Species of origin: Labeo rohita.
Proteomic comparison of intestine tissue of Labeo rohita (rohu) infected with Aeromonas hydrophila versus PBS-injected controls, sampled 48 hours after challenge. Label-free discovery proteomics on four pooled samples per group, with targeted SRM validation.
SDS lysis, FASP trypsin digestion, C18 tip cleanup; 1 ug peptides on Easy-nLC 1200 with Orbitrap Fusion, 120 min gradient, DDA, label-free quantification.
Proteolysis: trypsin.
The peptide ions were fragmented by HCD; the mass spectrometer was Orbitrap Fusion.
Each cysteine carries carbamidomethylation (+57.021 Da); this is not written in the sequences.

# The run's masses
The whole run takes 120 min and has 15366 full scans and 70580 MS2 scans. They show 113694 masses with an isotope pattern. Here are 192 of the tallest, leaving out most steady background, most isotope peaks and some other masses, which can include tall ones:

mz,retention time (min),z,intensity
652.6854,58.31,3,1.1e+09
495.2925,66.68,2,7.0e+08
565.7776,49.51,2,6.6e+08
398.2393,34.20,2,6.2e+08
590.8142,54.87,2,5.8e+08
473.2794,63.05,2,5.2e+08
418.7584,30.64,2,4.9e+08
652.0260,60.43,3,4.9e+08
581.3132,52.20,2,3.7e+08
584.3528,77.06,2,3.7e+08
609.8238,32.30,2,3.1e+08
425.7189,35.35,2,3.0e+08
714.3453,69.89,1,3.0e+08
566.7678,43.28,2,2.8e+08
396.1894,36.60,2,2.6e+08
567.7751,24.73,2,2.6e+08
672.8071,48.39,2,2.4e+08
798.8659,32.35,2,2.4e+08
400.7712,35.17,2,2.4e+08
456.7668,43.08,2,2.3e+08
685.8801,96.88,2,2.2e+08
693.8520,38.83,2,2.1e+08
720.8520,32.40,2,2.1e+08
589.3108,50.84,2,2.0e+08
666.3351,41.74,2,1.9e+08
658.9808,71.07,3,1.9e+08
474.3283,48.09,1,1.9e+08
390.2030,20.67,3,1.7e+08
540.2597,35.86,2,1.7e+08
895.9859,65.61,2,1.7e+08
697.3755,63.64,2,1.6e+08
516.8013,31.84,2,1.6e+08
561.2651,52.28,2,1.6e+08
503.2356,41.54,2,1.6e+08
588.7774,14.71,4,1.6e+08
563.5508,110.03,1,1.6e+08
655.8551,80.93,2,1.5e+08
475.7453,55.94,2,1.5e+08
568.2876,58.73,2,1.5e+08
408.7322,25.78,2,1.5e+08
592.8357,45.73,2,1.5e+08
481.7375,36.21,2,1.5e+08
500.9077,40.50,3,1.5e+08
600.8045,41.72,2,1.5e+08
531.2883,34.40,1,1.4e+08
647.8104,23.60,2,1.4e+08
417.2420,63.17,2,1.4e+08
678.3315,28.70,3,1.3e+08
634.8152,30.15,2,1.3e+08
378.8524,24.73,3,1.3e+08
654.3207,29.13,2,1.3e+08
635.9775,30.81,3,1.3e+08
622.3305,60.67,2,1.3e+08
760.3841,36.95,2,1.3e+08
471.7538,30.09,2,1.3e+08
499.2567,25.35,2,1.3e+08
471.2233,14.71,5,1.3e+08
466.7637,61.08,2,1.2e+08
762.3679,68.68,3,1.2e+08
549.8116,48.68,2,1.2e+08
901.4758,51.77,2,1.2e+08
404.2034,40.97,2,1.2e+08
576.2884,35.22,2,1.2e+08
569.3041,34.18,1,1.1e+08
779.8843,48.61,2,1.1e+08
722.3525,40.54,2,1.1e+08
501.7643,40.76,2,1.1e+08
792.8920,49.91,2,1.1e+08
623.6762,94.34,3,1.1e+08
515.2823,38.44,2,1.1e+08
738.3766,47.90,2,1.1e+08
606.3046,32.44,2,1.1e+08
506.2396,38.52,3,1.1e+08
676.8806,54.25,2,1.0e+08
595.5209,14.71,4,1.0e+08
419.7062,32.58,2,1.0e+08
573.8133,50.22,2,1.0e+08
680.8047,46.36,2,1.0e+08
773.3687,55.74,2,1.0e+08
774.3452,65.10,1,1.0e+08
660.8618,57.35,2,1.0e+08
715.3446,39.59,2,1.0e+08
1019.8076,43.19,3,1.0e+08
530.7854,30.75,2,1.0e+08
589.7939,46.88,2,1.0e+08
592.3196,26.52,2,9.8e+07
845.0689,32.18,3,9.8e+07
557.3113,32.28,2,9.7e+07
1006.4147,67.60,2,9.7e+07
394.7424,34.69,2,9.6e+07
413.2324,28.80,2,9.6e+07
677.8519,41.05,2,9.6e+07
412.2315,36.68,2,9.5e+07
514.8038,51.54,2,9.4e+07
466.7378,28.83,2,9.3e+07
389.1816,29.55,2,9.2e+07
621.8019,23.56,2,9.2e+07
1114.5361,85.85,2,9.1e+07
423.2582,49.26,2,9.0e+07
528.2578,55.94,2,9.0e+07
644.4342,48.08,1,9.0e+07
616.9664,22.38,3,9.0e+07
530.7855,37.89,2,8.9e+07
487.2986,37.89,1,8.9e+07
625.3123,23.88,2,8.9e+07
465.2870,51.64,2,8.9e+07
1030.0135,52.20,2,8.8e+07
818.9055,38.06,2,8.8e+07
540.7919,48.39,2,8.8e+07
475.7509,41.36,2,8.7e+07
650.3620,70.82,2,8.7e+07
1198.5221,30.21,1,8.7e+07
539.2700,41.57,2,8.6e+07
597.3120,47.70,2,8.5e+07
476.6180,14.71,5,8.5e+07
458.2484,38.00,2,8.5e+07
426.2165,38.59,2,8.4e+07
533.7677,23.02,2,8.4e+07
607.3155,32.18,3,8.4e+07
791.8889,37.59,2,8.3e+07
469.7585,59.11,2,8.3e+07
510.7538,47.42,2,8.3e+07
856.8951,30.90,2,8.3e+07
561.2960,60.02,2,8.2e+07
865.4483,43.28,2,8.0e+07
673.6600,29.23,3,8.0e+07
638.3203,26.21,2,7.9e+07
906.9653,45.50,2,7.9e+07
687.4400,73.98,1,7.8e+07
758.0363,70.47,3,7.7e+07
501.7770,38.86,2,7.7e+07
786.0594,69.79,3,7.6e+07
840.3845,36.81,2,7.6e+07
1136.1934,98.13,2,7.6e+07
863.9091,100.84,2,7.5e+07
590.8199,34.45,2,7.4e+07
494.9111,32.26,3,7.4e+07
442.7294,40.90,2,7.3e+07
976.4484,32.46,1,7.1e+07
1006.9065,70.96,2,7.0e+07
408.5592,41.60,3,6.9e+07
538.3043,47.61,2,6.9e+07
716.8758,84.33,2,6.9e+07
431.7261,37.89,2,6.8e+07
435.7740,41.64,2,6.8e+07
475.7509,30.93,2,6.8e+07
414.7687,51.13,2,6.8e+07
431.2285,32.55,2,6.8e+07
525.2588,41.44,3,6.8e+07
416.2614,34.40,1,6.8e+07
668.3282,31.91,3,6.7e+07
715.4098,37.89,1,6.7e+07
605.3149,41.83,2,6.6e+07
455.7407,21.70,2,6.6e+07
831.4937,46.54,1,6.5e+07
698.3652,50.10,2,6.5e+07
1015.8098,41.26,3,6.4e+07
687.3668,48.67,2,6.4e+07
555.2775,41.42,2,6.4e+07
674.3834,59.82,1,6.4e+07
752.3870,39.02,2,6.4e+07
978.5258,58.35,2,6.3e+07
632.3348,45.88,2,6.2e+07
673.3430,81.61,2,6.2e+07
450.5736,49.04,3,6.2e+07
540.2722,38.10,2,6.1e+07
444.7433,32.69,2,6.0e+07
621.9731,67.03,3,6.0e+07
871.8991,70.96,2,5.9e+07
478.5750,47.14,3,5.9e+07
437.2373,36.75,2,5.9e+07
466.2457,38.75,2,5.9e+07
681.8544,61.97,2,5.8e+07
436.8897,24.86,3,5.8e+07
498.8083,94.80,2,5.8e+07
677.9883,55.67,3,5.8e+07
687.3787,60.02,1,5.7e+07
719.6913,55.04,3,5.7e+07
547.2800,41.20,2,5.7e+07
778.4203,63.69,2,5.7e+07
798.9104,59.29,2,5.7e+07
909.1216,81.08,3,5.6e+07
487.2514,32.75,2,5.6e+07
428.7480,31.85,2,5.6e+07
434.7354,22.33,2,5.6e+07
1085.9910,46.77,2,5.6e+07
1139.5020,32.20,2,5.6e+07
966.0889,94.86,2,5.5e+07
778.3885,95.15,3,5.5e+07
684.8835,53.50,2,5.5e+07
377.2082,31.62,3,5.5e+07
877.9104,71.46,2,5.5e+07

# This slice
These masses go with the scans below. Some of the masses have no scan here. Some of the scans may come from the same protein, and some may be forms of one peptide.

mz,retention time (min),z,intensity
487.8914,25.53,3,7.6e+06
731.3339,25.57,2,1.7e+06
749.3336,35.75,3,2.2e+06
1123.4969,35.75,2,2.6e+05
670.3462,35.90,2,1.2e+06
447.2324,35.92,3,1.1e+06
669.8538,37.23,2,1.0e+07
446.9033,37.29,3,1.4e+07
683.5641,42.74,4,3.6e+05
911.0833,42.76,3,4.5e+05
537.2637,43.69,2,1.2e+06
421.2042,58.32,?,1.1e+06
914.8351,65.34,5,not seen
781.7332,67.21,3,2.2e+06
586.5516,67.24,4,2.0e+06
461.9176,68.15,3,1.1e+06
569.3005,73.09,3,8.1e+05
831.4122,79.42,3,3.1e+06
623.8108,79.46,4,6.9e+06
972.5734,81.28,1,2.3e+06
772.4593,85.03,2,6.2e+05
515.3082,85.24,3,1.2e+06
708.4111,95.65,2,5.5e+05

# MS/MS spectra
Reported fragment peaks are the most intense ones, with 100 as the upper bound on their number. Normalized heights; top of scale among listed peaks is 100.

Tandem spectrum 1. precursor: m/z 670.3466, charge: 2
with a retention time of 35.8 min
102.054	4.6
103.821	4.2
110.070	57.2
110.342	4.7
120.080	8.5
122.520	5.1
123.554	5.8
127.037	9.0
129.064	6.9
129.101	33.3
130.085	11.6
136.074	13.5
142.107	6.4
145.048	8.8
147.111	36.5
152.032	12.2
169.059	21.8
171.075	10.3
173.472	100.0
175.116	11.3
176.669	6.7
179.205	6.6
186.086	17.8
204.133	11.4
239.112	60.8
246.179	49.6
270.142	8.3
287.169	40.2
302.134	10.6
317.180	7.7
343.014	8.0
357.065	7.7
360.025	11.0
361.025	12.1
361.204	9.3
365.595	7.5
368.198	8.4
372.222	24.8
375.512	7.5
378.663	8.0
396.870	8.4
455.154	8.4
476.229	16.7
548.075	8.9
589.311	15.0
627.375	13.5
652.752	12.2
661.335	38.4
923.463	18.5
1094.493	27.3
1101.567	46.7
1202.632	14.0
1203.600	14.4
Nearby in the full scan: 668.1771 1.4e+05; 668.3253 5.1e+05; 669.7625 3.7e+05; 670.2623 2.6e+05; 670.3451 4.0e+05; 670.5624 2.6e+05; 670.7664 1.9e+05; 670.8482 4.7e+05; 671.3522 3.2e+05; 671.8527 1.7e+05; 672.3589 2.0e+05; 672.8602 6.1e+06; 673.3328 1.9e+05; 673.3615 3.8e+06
Proposed peptide: HTGPSATVLN[Deamidated]DVK
ID confidence: 0.98
Matched peaks: 147.11 (y1), 246.18 (y2), 361.20 (y3), 476.23 (y4), 589.31 (y5), 1101.57 (y11), 239.11 (b2), 1094.49 (b11), 129.10 (y1-H2O), 130.09 (y1-NH3), 661.34 (prec-H2O^2+), 110.07 (H immonium)

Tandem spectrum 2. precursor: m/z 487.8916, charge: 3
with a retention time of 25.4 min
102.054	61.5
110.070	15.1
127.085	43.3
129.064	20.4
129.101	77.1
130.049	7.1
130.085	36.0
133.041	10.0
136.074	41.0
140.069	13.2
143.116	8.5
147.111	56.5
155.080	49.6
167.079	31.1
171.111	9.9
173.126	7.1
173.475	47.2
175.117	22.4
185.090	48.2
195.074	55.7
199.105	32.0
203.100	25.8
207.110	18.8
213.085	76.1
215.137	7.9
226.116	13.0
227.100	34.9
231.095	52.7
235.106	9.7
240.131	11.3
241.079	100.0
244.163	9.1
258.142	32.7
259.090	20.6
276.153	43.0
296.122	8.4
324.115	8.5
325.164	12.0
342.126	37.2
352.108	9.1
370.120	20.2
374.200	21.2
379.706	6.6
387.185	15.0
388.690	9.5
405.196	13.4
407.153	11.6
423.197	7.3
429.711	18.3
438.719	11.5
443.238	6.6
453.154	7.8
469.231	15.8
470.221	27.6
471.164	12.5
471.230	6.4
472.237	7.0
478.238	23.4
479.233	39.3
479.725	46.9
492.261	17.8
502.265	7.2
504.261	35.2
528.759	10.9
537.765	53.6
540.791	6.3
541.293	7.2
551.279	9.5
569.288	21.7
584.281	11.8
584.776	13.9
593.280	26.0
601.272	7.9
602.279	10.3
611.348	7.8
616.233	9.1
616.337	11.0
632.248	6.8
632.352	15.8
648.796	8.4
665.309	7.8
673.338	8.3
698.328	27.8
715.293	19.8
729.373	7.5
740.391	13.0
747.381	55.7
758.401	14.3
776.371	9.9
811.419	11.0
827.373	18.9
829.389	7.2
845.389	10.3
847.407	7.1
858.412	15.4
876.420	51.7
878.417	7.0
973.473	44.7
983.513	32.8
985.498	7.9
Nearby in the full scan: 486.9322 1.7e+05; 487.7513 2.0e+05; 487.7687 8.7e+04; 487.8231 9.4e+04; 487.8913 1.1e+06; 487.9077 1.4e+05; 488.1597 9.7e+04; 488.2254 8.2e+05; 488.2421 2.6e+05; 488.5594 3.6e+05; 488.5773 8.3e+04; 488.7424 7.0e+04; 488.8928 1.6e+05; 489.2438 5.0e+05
Proposed peptide: EEETPEDKVEEK
ID confidence: 0.99
Matched peaks: 147.11 (y1), 276.15 (y2), 405.20 (y3), 203.10 (y3^2+), 504.26 (y4), 632.35 (y5), 747.38 (y6), 876.42 (y7), 973.47 (y8), 537.77 (y9^2+), 602.28 (y10^2+), 259.09 (b2), 129.10 (y1-H2O), 130.09 (y1-NH3), 258.14 (y2-H2O), 387.19 (y3-H2O), 729.37 (y6-H2O), 858.41 (y7-H2O), 429.71 (y7-H2O^2+), 478.24 (y8-H2O^2+), 528.76 (y9-H2O^2+), 593.28 (y10-H2O^2+), 241.08 (b2-H2O), 370.12 (b3-H2O), 471.16 (b4-H2O), 102.05 (a1), 231.10 (a2), 171.11 (TP-CO internal), 199.11 (TP internal), 227.10 (PE internal), 324.12 (PED-H2O internal), 342.13 (PED internal), 470.22 (PEDK internal), 472.24 (EDKV internal), 569.29 (PEDKV internal), 698.33 (PEDKVE internal)

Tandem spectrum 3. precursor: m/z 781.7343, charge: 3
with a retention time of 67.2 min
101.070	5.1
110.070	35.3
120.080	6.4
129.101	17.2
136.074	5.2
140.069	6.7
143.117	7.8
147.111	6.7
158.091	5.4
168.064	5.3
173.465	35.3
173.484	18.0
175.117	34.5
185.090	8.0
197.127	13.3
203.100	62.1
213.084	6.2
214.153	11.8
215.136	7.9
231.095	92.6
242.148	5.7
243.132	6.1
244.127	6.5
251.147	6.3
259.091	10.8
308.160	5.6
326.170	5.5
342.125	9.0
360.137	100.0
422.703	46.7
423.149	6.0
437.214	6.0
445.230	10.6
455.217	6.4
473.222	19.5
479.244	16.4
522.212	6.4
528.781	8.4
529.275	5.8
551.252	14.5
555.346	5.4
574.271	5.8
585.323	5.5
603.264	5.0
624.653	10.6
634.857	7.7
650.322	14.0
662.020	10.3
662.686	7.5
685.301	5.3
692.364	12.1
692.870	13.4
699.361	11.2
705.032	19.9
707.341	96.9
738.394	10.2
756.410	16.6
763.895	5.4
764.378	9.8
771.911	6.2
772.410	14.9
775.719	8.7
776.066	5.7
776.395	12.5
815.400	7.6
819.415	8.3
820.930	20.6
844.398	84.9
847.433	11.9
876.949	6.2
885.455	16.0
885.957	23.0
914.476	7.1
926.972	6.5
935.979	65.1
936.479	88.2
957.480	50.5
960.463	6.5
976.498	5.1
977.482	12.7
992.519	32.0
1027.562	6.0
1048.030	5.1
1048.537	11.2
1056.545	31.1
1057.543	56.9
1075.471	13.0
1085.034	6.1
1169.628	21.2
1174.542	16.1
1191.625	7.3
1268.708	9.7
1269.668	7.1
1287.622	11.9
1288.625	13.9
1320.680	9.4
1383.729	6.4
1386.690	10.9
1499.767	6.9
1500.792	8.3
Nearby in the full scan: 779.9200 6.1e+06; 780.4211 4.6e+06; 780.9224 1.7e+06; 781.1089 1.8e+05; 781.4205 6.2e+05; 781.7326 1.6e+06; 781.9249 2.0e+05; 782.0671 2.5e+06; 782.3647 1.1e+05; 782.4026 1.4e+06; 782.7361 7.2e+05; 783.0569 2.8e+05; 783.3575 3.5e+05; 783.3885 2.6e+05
Proposed peptide: TEEITEEKDVLVLHGVNFDR
ID confidence: 0.99
Matched peaks: 175.12 (y1), 437.21 (y3), 551.25 (y4), 650.32 (y5), 707.34 (y6), 844.40 (y7), 422.70 (y7^2+), 957.48 (y8), 479.24 (y8^2+), 1056.55 (y9), 528.78 (y9^2+), 1169.63 (y10), 585.32 (y10^2+), 1268.71 (y11), 634.86 (y11^2+), 1383.73 (y12), 692.36 (y12^2+), 756.41 (y13^2+), 820.93 (y14^2+), 885.46 (y15^2+), 935.98 (y16^2+), 992.52 (y17^2+), 662.02 (y17^3+), 705.03 (y18^3+), 231.10 (b2), 360.14 (b3), 473.22 (b4), 574.27 (b5), 960.46 (b8), 1075.47 (b9), 1174.54 (b10), 1287.62 (b11), 1386.69 (b12), 1499.77 (b13), 847.43 (b15^2+), 1085.03 (b19^2+), 158.09 (y1-NH3), 876.95 (y15-NH3^2+), 926.97 (y16-H2O^2+), 1048.03 (y18-H2O^2+), 1048.54 (y18-NH3^2+), 213.08 (b2-H2O), 342.13 (b3-H2O), 455.22 (b4-H2O), 685.30 (b6-H2O), 203.10 (a2), 775.72 (prec-H2O^3+), 197.13 (IT-H2O internal), 215.14 (IT internal), 243.13 (EI internal), 244.13 (KD internal), 251.15 (LH internal), 259.09 (EE internal), 110.07 (H immonium), 120.08 (F immonium), 692.87 (y12^2+ iso1), 885.96 (y15^2+ iso1), 936.48 (y16^2+ iso1), 1288.63 (b11 iso1)

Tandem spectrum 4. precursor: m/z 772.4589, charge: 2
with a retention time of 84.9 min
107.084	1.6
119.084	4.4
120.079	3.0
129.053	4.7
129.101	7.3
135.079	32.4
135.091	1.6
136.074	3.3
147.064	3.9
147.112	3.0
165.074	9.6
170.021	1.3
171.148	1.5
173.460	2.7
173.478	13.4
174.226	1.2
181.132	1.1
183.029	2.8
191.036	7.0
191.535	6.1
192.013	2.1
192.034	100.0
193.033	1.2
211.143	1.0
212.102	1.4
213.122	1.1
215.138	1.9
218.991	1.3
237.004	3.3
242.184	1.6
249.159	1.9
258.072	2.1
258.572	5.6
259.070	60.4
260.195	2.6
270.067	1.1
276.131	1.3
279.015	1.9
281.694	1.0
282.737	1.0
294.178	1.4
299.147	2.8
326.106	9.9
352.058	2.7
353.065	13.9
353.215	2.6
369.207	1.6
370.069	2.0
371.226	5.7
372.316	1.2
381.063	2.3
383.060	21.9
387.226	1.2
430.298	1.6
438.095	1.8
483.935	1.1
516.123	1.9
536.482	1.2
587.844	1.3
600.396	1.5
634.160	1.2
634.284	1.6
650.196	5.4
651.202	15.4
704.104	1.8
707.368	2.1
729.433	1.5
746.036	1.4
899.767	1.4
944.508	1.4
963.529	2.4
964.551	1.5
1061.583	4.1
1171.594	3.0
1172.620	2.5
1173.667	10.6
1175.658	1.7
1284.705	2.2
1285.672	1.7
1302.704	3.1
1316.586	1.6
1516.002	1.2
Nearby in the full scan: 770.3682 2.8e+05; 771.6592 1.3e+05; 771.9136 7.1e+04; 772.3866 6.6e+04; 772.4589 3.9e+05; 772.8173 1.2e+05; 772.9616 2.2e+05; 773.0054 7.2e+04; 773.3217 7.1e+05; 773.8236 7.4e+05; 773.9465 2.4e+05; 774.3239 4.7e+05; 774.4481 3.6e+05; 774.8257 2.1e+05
Proposed peptide: KLEPIYAEVAGLLK
ID confidence: 0.90
Matched peaks: 147.11 (y1), 260.20 (y2), 430.30 (y4), 600.40 (y6), 1173.67 (y11), 1302.70 (y12), 242.18 (b2), 371.23 (b3), 944.51 (b8), 1284.71 (b12), 129.10 (y1-H2O), 353.22 (b3-H2O), 136.07 (Y immonium)

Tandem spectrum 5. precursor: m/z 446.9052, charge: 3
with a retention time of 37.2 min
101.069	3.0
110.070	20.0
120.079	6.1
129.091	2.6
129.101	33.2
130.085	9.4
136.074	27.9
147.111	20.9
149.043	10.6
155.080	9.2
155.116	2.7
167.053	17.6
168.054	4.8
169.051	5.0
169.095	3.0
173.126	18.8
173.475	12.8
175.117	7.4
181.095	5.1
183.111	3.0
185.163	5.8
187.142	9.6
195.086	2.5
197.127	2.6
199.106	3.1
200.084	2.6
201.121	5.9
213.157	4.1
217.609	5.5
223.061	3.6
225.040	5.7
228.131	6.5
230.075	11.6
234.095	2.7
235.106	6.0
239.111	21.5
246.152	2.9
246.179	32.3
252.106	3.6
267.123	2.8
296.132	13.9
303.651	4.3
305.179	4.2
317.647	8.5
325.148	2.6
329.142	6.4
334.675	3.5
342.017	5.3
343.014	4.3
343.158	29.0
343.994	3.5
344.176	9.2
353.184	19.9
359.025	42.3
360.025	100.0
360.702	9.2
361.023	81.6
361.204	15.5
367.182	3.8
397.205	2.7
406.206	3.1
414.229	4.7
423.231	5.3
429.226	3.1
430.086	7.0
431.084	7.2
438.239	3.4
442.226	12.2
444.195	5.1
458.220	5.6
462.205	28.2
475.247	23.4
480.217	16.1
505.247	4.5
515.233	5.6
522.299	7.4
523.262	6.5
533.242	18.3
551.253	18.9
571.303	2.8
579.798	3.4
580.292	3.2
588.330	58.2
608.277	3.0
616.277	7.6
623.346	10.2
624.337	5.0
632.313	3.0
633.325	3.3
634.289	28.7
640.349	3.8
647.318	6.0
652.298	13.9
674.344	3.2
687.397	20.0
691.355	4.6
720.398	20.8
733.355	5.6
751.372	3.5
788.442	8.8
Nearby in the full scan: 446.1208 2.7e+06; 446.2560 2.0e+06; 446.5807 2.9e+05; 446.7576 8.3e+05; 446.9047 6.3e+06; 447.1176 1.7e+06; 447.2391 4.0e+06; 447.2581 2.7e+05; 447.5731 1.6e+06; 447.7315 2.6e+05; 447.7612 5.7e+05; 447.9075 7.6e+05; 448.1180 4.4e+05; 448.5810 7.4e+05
Compared with scan 1, this peptide measures about 0.98 Da lighter. Shared peaks include that scan's b2, y1, y2 and y3. Shifted by that mass: that scan's y4 to 475.25, y5 to 588.33.
Proposed peptide: HTGPSATVLNDVK
ID confidence: 0.99
Matched peaks: 147.11 (y1), 246.18 (y2), 361.20 (y3), 475.25 (y4), 588.33 (y5), 687.40 (y6), 788.44 (y7), 239.11 (b2), 296.13 (b3), 480.22 (b5), 551.25 (b6), 652.30 (b7), 751.37 (b8), 129.10 (y1-H2O), 130.09 (y1-NH3), 344.18 (y3-NH3), 458.22 (y4-NH3), 571.30 (y5-NH3), 462.21 (b5-H2O), 533.24 (b6-H2O), 267.12 (b6-H2O^2+), 634.29 (b7-H2O), 317.65 (b7-H2O^2+), 733.36 (b8-H2O), 367.18 (b8-H2O^2+), 329.14 (NDV internal), 343.16 (LND internal), 442.23 (VLND internal), 110.07 (H immonium)

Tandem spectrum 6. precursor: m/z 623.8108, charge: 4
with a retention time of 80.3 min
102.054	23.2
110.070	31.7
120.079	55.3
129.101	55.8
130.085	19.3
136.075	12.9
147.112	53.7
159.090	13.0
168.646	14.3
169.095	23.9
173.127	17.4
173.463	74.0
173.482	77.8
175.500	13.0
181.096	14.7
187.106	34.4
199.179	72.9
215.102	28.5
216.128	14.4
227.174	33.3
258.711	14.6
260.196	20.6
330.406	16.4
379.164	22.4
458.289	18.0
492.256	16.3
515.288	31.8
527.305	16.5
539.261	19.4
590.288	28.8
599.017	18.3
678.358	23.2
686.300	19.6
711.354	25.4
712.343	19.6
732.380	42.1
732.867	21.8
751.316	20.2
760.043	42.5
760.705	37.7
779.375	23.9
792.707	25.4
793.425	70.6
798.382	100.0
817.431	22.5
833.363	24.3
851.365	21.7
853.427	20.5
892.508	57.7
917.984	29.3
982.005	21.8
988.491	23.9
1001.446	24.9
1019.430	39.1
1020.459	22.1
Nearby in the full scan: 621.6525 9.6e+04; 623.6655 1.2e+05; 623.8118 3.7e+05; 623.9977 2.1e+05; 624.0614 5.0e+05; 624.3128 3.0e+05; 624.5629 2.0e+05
Proposed peptide: VDGEEEKELASEFHVTSFPTLK
ID confidence: 0.90
Matched peaks: 147.11 (y1), 260.20 (y2), 458.29 (y4), 892.51 (y8), 515.29 (y9^2+), 732.38 (y13^2+), 853.43 (y15^2+), 982.01 (y17^2+), 760.04 (y20^3+), 798.38 (y21^3+), 215.10 (b2), 129.10 (y1-H2O), 130.09 (y1-NH3), 187.11 (a2), 102.05 (E immonium), 110.07 (H immonium), 120.08 (F immonium)

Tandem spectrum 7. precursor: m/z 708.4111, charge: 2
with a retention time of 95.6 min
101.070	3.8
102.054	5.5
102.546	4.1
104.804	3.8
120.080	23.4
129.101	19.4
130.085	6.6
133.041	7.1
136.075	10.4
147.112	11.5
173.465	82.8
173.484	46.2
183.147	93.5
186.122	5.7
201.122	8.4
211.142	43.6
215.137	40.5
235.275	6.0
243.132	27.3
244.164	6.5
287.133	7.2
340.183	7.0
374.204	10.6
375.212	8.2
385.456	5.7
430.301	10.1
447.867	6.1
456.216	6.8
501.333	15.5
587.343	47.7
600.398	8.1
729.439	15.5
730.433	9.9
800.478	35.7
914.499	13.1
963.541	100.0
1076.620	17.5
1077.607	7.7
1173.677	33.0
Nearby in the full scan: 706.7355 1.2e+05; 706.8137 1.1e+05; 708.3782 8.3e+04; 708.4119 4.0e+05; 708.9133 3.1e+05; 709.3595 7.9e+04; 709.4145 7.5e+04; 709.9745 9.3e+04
Against scan 4, this peptide measures about 128.10 Da lighter. The peaks in common include that scan's y1, y4, y6 and y11. Shifted by that mass: that scan's b3 to 243.13 (b2 here).
Proposed peptide: LEPIYAEVAGLLK
ID confidence: 0.99
Matched peaks: 147.11 (y1), 430.30 (y4), 501.33 (y5), 600.40 (y6), 729.44 (y7), 800.48 (y8), 963.54 (y9), 1076.62 (y10), 1173.68 (y11), 587.34 (y11^2+), 243.13 (b2), 340.18 (b3), 129.10 (y1-H2O), 130.09 (y1-NH3), 215.14 (a2), 183.15 (PI-CO internal), 211.14 (PI internal), 374.20 (PIY internal), 102.05 (E immonium), 136.08 (Y immonium)

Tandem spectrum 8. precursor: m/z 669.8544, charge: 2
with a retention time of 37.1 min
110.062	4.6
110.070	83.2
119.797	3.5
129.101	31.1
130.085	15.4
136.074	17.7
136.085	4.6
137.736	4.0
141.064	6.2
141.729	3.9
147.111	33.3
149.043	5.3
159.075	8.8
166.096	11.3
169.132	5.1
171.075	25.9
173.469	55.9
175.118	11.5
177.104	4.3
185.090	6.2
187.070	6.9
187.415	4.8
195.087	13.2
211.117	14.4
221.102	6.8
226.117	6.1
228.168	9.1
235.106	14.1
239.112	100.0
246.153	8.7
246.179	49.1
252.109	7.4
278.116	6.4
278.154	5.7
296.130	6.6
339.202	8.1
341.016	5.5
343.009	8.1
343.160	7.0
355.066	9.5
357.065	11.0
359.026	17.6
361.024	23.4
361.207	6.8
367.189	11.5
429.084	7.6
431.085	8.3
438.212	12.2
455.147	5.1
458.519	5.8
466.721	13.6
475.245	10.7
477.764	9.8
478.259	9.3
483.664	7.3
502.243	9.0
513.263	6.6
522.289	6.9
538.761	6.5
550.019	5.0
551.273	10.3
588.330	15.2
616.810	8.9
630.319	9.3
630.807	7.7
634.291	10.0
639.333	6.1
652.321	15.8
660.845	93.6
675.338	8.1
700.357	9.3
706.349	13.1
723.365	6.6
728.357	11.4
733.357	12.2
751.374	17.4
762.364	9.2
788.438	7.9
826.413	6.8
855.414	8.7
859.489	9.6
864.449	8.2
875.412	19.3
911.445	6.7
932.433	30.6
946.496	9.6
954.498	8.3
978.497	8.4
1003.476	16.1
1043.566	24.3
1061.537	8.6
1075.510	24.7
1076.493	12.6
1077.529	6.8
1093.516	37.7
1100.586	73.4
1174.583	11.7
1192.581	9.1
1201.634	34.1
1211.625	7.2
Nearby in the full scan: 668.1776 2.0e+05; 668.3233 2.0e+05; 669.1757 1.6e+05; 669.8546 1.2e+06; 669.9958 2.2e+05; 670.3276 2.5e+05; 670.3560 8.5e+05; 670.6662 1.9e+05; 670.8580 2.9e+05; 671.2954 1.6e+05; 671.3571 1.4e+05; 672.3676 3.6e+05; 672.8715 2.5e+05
Same neutral mass as scan 5, in a different charge state and at about the same time. Recurring here: that scan's b3, b8, y1, y2, y3, y4, y5 and y7.
Proposed peptide: HTGPSATVLNDVK
ID confidence: 0.99
Matched peaks: 147.11 (y1), 246.18 (y2), 361.21 (y3), 475.25 (y4), 588.33 (y5), 788.44 (y7), 859.49 (y8), 946.50 (y9), 1043.57 (y10), 522.29 (y10^2+), 1100.59 (y11), 1201.63 (y12), 239.11 (b2), 296.13 (b3), 751.37 (b8), 864.45 (b9), 978.50 (b10), 1093.52 (b11), 1192.58 (b12), 129.10 (y1-H2O), 130.09 (y1-NH3), 228.17 (y2-H2O), 221.10 (b2-H2O), 634.29 (b7-H2O), 733.36 (b8-H2O), 367.19 (b8-H2O^2+), 1075.51 (b11-H2O), 1076.49 (b11-NH3), 1174.58 (b12-H2O), 211.12 (a2), 660.85 (prec-H2O^2+), 141.06 (TG-H2O internal), 159.08 (TG internal), 185.09 (PS internal), 343.16 (LND internal), 110.07 (H immonium)

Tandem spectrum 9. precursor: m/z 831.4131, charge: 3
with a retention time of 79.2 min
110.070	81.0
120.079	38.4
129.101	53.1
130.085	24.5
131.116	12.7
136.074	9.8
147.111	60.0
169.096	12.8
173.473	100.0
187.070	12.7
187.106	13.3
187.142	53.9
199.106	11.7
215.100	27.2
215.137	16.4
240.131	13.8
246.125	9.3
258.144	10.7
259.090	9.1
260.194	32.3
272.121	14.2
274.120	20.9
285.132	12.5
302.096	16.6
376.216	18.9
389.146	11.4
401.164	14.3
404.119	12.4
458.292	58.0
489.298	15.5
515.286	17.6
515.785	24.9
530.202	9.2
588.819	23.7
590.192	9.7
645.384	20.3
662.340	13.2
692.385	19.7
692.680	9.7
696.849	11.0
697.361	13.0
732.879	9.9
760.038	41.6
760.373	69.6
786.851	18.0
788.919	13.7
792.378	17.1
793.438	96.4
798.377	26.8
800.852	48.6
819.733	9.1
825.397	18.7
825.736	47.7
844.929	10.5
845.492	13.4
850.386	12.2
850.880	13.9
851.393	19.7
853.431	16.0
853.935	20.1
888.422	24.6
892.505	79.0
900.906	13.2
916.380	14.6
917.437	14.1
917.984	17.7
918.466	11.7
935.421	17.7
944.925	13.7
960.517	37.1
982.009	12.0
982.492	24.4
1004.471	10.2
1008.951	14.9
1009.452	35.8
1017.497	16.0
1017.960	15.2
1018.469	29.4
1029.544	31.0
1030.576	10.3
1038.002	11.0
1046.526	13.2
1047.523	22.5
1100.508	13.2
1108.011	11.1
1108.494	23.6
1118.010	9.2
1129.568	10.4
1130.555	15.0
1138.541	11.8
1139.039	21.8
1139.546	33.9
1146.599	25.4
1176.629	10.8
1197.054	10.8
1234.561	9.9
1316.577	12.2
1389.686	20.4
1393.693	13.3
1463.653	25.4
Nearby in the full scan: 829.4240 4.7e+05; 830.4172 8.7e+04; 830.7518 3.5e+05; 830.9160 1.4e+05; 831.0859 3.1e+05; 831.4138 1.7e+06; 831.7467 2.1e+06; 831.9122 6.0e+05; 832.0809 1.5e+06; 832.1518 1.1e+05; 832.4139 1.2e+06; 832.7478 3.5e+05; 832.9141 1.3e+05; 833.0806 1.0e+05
The same neutral mass as scan 6, at another charge. Shared peaks include that scan's y2, y4, y8, y9^2+, y15^2+, y17^2+, y20^3+ and y21^3+.
Proposed peptide: VDGEEEKELASEFHVTSFPTLK
ID confidence: 0.99
Matched peaks: 147.11 (y1), 260.19 (y2), 458.29 (y4), 692.39 (y6), 793.44 (y7), 892.51 (y8), 1029.54 (y9), 515.29 (y9^2+), 1176.63 (y10), 588.82 (y10^2+), 696.85 (y12^2+), 788.92 (y14^2+), 853.43 (y15^2+), 982.01 (y17^2+), 1046.53 (y18^2+), 1139.55 (y20^2+), 760.04 (y20^3+), 1197.05 (y21^2+), 798.38 (y21^3+), 215.10 (b2), 272.12 (b3), 401.16 (b4), 530.20 (b5), 916.38 (b8), 1100.51 (b10), 1316.58 (b12), 1463.65 (b13), 800.85 (b14^2+), 850.39 (b15^2+), 900.91 (b16^2+), 1017.96 (b18^2+), 129.10 (y1-H2O), 130.09 (y1-NH3), 844.93 (y15-NH3^2+), 1038.00 (y18-NH3^2+), 1130.56 (y20-H2O^2+), 935.42 (b17-H2O^2+), 1008.95 (b18-H2O^2+), 1009.45 (b18-NH3^2+), 1108.01 (b20-H2O^2+), 1108.49 (b20-NH3^2+), 187.11 (a2), 825.40 (prec-H2O^3+), 825.74 (prec-NH3^3+), 187.07 (GE internal), 187.14 (TL-CO internal), 199.11 (PT internal), 215.14 (TL internal), 240.13 (EK-H2O internal), 258.14 (EK internal), 259.09 (EE internal), 285.13 (FH internal), 302.10 (DGE internal), 110.07 (H immonium), 120.08 (F immonium), 760.37 (y20^3+ iso1), 853.94 (y15^2+ iso1), 1018.47 (b18^2+ iso1)
Probable co-eluting peptide: ICDQWDSLGVLTQK, 2+, precursor 831.91. Ions: 274.12 (b2), 376.22 (y3), 389.15 (b3), 489.30 (y4), 645.38 (y6), 1146.60 (y10), 1389.69 (y12)

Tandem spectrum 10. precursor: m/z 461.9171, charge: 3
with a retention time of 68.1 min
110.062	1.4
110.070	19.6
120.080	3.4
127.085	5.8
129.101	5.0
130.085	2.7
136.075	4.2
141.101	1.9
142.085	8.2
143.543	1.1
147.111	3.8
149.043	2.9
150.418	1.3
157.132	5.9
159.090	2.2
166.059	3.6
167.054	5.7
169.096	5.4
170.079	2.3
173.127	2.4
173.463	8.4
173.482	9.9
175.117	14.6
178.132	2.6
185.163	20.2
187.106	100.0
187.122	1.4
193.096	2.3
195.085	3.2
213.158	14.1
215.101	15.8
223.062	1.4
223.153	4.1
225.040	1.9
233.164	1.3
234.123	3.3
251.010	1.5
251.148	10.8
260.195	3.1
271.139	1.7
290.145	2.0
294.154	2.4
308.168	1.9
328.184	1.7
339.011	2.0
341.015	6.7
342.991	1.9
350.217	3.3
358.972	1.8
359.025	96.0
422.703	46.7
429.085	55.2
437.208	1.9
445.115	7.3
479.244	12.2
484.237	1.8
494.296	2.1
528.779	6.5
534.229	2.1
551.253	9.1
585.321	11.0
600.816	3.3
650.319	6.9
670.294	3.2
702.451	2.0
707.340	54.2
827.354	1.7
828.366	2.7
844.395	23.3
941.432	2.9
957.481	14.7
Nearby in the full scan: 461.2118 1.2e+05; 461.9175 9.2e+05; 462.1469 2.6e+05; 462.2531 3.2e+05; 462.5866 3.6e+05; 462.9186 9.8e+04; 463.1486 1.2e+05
Compared with scan 3, this peptide measures about 959.45 Da lighter. Shared peaks include scan 3's y5, y6, y7, y7^2+, y8, y8^2+, y9^2+ and y10^2+.
Proposed peptide: DVLVLHGVNFDR
ID confidence: 0.99
Matched peaks: 175.12 (y1), 290.15 (y2), 437.21 (y3), 551.25 (y4), 650.32 (y5), 707.34 (y6), 844.40 (y7), 422.70 (y7^2+), 957.48 (y8), 479.24 (y8^2+), 528.78 (y9^2+), 585.32 (y10^2+), 215.10 (b2), 328.18 (b3), 534.23 (y4-NH3), 187.11 (a2), 185.16 (VL-CO internal), 195.09 (HG internal), 213.16 (VL internal), 223.15 (LH-CO internal), 251.15 (LH internal), 271.14 (GVN internal), 294.15 (HGV internal), 308.17 (LHG internal), 350.22 (VLH internal), 110.07 (H immonium), 120.08 (F immonium)

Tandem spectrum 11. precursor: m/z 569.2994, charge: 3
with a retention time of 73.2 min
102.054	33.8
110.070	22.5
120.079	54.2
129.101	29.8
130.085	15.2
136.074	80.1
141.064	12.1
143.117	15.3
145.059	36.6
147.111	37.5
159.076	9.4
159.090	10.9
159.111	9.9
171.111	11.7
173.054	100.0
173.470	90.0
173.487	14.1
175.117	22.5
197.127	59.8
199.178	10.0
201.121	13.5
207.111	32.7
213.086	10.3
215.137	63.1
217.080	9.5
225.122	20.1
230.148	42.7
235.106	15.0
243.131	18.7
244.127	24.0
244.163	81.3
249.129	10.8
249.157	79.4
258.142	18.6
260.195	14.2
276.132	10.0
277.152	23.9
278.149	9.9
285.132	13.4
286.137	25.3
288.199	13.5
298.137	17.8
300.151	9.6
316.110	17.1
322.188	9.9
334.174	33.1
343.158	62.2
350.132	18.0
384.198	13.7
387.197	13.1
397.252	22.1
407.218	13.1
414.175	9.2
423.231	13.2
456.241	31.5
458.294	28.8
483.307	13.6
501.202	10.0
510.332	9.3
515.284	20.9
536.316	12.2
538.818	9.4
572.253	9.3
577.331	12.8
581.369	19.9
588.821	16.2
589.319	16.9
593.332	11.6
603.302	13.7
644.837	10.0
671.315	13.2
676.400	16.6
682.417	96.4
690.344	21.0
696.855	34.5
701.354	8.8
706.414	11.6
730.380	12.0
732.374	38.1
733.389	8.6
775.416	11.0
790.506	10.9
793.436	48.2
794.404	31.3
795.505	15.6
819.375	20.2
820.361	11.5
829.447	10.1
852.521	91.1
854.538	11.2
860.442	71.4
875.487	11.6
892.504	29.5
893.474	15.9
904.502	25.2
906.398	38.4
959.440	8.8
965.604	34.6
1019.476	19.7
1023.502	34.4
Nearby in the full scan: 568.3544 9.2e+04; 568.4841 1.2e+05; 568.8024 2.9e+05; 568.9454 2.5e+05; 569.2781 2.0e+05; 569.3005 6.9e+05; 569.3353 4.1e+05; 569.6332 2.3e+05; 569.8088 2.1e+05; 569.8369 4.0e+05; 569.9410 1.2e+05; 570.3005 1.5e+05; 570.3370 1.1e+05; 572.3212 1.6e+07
Against scan 6, the neutral mass is about 786.34 Da lighter. The peaks in common include scan 6's y1, y2, y4, y8, y9^2+ and y13^2+.
Proposed peptide: ELASEFHVTSFPTLK
ID confidence: 0.99
Matched peaks: 147.11 (y1), 260.20 (y2), 458.29 (y4), 793.44 (y7), 892.50 (y8), 515.28 (y9^2+), 588.82 (y10^2+), 696.86 (y12^2+), 732.37 (y13^2+), 243.13 (b2), 129.10 (y1-H2O), 130.09 (y1-NH3), 875.49 (y8-NH3), 225.12 (b2-H2O), 102.05 (a1), 215.14 (a2), 384.20 (FHV internal), 414.18 (EFH internal), 501.20 (SEFH internal), 110.07 (H immonium), 120.08 (F immonium), 589.32 (y10^2+ iso1)

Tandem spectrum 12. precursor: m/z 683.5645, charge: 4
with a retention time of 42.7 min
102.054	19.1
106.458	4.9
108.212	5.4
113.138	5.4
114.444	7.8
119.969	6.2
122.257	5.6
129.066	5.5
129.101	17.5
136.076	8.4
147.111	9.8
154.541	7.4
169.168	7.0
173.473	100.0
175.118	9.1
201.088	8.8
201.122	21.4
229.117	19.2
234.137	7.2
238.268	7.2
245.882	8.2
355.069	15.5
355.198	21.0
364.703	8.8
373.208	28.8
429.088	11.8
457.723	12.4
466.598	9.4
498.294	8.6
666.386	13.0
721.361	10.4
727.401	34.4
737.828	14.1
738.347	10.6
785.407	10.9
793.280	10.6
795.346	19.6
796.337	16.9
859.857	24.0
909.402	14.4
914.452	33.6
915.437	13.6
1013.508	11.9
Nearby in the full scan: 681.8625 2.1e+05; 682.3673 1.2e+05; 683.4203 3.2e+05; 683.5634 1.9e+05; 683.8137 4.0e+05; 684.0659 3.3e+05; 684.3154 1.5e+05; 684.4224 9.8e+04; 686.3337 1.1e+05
Proposed peptide: VEEKVEAEVEDSSEEDAEPEKPEK
ID confidence: 0.90
Matched peaks: 147.11 (y1), 373.21 (y3), 727.40 (y6), 737.83 (y13^2+), 795.35 (y14^2+), 859.86 (y15^2+), 909.40 (y16^2+), 229.12 (b2), 785.41 (b7), 914.45 (b8), 457.72 (b8^2+), 1013.51 (b9), 129.10 (y1-H2O), 355.20 (y3-H2O), 201.12 (a2), 201.09 (EA internal), 102.05 (E immonium)

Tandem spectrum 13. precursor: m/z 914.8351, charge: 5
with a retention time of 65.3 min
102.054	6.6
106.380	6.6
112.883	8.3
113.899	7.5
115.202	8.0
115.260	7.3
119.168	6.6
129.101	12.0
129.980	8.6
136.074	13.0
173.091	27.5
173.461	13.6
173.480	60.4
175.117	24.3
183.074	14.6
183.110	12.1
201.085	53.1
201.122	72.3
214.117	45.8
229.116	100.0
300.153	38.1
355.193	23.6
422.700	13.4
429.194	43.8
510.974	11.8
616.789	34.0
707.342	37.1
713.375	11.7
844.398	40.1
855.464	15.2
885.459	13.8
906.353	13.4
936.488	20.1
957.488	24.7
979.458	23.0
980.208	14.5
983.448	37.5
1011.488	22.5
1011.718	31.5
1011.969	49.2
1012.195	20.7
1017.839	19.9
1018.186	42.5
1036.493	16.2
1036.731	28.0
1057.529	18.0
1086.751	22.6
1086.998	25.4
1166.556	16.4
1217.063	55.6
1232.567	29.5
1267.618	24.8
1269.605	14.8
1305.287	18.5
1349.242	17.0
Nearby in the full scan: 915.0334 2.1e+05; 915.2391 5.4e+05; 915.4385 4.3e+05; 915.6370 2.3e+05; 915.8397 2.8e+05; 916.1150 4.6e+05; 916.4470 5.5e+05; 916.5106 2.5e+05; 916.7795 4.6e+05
Relative to scan 3, the neutral mass is about 2226.96 Da heavier. Shared peaks include scan 3's y1, y6, y7, y7^2+, y8 and y15^2+.
Proposed peptide: VEAEVEDSSEEDAEPEKPEKTEEITEEKDVLVLHGVNFDR
ID confidence: 0.90
Matched peaks: 175.12 (y1), 707.34 (y6), 844.40 (y7), 422.70 (y7^2+), 957.49 (y8), 885.46 (y15^2+), 1305.29 (y34^3+), 229.12 (b2), 300.15 (b3), 429.19 (b4), 201.12 (a2), 355.19 (PEK internal), 102.05 (E immonium)

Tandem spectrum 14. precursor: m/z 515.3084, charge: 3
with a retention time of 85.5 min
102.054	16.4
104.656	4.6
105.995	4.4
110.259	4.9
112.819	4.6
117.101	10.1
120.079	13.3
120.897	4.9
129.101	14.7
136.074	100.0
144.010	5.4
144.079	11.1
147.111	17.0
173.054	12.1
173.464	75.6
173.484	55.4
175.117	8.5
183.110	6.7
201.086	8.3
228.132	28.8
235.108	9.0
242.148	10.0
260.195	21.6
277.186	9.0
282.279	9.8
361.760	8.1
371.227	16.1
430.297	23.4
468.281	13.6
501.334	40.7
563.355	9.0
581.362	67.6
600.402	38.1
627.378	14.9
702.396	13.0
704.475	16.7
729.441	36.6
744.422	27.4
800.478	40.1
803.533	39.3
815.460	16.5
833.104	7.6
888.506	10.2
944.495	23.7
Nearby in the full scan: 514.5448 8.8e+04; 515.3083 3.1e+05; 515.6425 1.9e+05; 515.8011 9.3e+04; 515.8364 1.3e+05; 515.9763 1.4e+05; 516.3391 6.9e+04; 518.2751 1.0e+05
Same neutral mass as scan 4, in a different charge state. Recurring here: scan 4's b3, b8, y1, y2, y4 and y6.
Proposed peptide: KLEPIYAEVAGLLK
ID confidence: 0.99
Matched peaks: 147.11 (y1), 260.20 (y2), 430.30 (y4), 501.33 (y5), 600.40 (y6), 729.44 (y7), 800.48 (y8), 371.23 (b3), 468.28 (b4), 581.36 (b5), 744.42 (b6), 815.46 (b7), 944.50 (b8), 129.10 (y1-H2O), 563.36 (b5-H2O), 201.09 (AE internal), 228.13 (VAG internal), 235.11 (YA internal), 242.15 (AGL internal), 102.05 (E immonium), 136.07 (Y immonium)

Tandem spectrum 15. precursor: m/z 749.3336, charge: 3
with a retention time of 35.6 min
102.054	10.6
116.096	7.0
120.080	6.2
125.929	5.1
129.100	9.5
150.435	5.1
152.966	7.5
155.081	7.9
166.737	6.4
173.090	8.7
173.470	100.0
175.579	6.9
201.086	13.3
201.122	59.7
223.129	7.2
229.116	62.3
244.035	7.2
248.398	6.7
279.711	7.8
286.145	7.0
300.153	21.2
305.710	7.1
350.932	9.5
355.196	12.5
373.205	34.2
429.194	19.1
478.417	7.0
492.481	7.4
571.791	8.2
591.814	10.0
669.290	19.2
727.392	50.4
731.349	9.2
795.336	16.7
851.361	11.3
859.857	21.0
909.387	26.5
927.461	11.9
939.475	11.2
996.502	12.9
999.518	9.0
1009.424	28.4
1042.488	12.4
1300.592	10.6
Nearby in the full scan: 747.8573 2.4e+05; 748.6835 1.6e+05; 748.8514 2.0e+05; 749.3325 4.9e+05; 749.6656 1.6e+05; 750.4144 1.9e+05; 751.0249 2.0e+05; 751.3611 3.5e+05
Relative to scan 12, this peptide measures about 485.25 Da lighter. Recurring here: scan 12's b2, y3, y6, y14^2+, y15^2+ and y16^2+. Shifted by that mass: scan 12's b7 to 300.15 (b3 here), b8 to 429.19 (b4 here).
Proposed peptide: VEAEVEDSSEEDAEPEKPEK
ID confidence: 0.99
Matched peaks: 373.21 (y3), 727.39 (y6), 927.46 (y8), 1042.49 (y9), 1300.59 (y11), 795.34 (y14^2+), 859.86 (y15^2+), 909.39 (y16^2+), 1009.42 (y18^2+), 229.12 (b2), 300.15 (b3), 429.19 (b4), 129.10 (y1-H2O), 355.20 (y3-H2O), 201.12 (a2), 173.09 (EA-CO internal), 201.09 (EA internal), 102.05 (E immonium)

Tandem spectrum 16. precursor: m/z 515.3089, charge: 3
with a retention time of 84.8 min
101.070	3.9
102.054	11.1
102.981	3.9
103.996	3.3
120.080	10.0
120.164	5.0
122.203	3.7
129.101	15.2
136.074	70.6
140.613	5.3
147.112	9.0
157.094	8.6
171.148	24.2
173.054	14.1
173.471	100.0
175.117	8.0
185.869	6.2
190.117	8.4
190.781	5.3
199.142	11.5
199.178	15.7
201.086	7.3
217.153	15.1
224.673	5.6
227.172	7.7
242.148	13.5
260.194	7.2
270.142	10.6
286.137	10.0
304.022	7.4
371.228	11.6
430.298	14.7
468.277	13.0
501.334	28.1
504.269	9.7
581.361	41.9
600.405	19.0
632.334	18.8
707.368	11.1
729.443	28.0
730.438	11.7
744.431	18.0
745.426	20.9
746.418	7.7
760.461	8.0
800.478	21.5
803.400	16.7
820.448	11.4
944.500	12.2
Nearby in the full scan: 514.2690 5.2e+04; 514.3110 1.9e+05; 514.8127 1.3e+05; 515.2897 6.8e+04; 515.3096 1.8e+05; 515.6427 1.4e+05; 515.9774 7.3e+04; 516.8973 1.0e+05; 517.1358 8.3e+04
The same precursor as scan 14. Recurring here: that scan's b8, y1, y2, y4, y5, y6, y7 and y8.
Proposed peptide: KLEPIYAEVAGLLK
ID confidence: 0.99
Matched peaks: 147.11 (y1), 260.19 (y2), 430.30 (y4), 501.33 (y5), 600.41 (y6), 729.44 (y7), 800.48 (y8), 371.23 (b3), 468.28 (b4), 581.36 (b5), 944.50 (b8), 129.10 (y1-H2O), 242.15 (AGL internal), 102.05 (E immonium), 136.07 (Y immonium)

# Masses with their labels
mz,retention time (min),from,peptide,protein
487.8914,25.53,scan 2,EEETPEDKVEEK,Protein disulfide-isomerase (A0ABQ8N100)
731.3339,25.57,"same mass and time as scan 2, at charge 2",EEETPEDKVEEK,Protein disulfide-isomerase (A0ABQ8N100)
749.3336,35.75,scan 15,VEAEVEDSSEEDAEPEKPEK,Protein disulfide-isomerase (A0ABQ8N100)
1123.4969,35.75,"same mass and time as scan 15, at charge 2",VEAEVEDSSEEDAEPEKPEK,Protein disulfide-isomerase (A0ABQ8N100)
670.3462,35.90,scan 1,HTGPSATVLN[Deamidated]DVK,Protein disulfide-isomerase (A0ABQ8N100)
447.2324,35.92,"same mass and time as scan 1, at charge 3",HTGPSATVLN[Deamidated]DVK,Protein disulfide-isomerase (A0ABQ8N100)
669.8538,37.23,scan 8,HTGPSATVLNDVK,Protein disulfide-isomerase (A0ABQ8N100)
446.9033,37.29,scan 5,HTGPSATVLNDVK,Protein disulfide-isomerase (A0ABQ8N100)
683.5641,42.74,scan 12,VEEKVEAEVEDSSEEDAEPEKPEK,Protein disulfide-isomerase (A0ABQ8N100)
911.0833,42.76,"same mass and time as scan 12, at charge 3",VEEKVEAEVEDSSEEDAEPEKPEK,Protein disulfide-isomerase (A0ABQ8N100)
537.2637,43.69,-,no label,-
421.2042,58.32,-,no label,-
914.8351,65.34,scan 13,VEAEVEDSSEEDAEPEKPEKTEEITEEKDVLVLHGVNFDR,Protein disulfide-isomerase (A0ABQ8N100)
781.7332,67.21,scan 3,TEEITEEKDVLVLHGVNFDR,Protein disulfide-isomerase (A0ABQ8N100)
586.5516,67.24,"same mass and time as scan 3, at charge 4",TEEITEEKDVLVLHGVNFDR,Protein disulfide-isomerase (A0ABQ8N100)
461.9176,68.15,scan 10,DVLVLHGVNFDR,Protein disulfide-isomerase (A0ABQ8N100)
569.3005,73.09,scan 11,ELASEFHVTSFPTLK,Protein disulfide-isomerase (A0ABQ8N100)
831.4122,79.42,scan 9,VDGEEEKELASEFHVTSFPTLK,Protein disulfide-isomerase (A0ABQ8N100)
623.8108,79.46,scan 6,VDGEEEKELASEFHVTSFPTLK,Protein disulfide-isomerase (A0ABQ8N100)
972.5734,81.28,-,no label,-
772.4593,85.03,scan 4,KLEPIYAEVAGLLK,Protein disulfide-isomerase (A0ABQ8N100)
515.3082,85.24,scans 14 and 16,KLEPIYAEVAGLLK,Protein disulfide-isomerase (A0ABQ8N100)
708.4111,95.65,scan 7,LEPIYAEVAGLLK,Protein disulfide-isomerase (A0ABQ8N100)

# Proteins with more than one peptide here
- Scans 1, 2, 3, 4, 5, 6, 7, 8, 9, 10, 11, 12, 13, 14, 15 and 16: 11 peptides of Protein disulfide-isomerase (H4Q32_005533, A0ABQ8N100). These scans cover residues 21-76, 98-111, 122-143 and 172-184 of its 587 residues.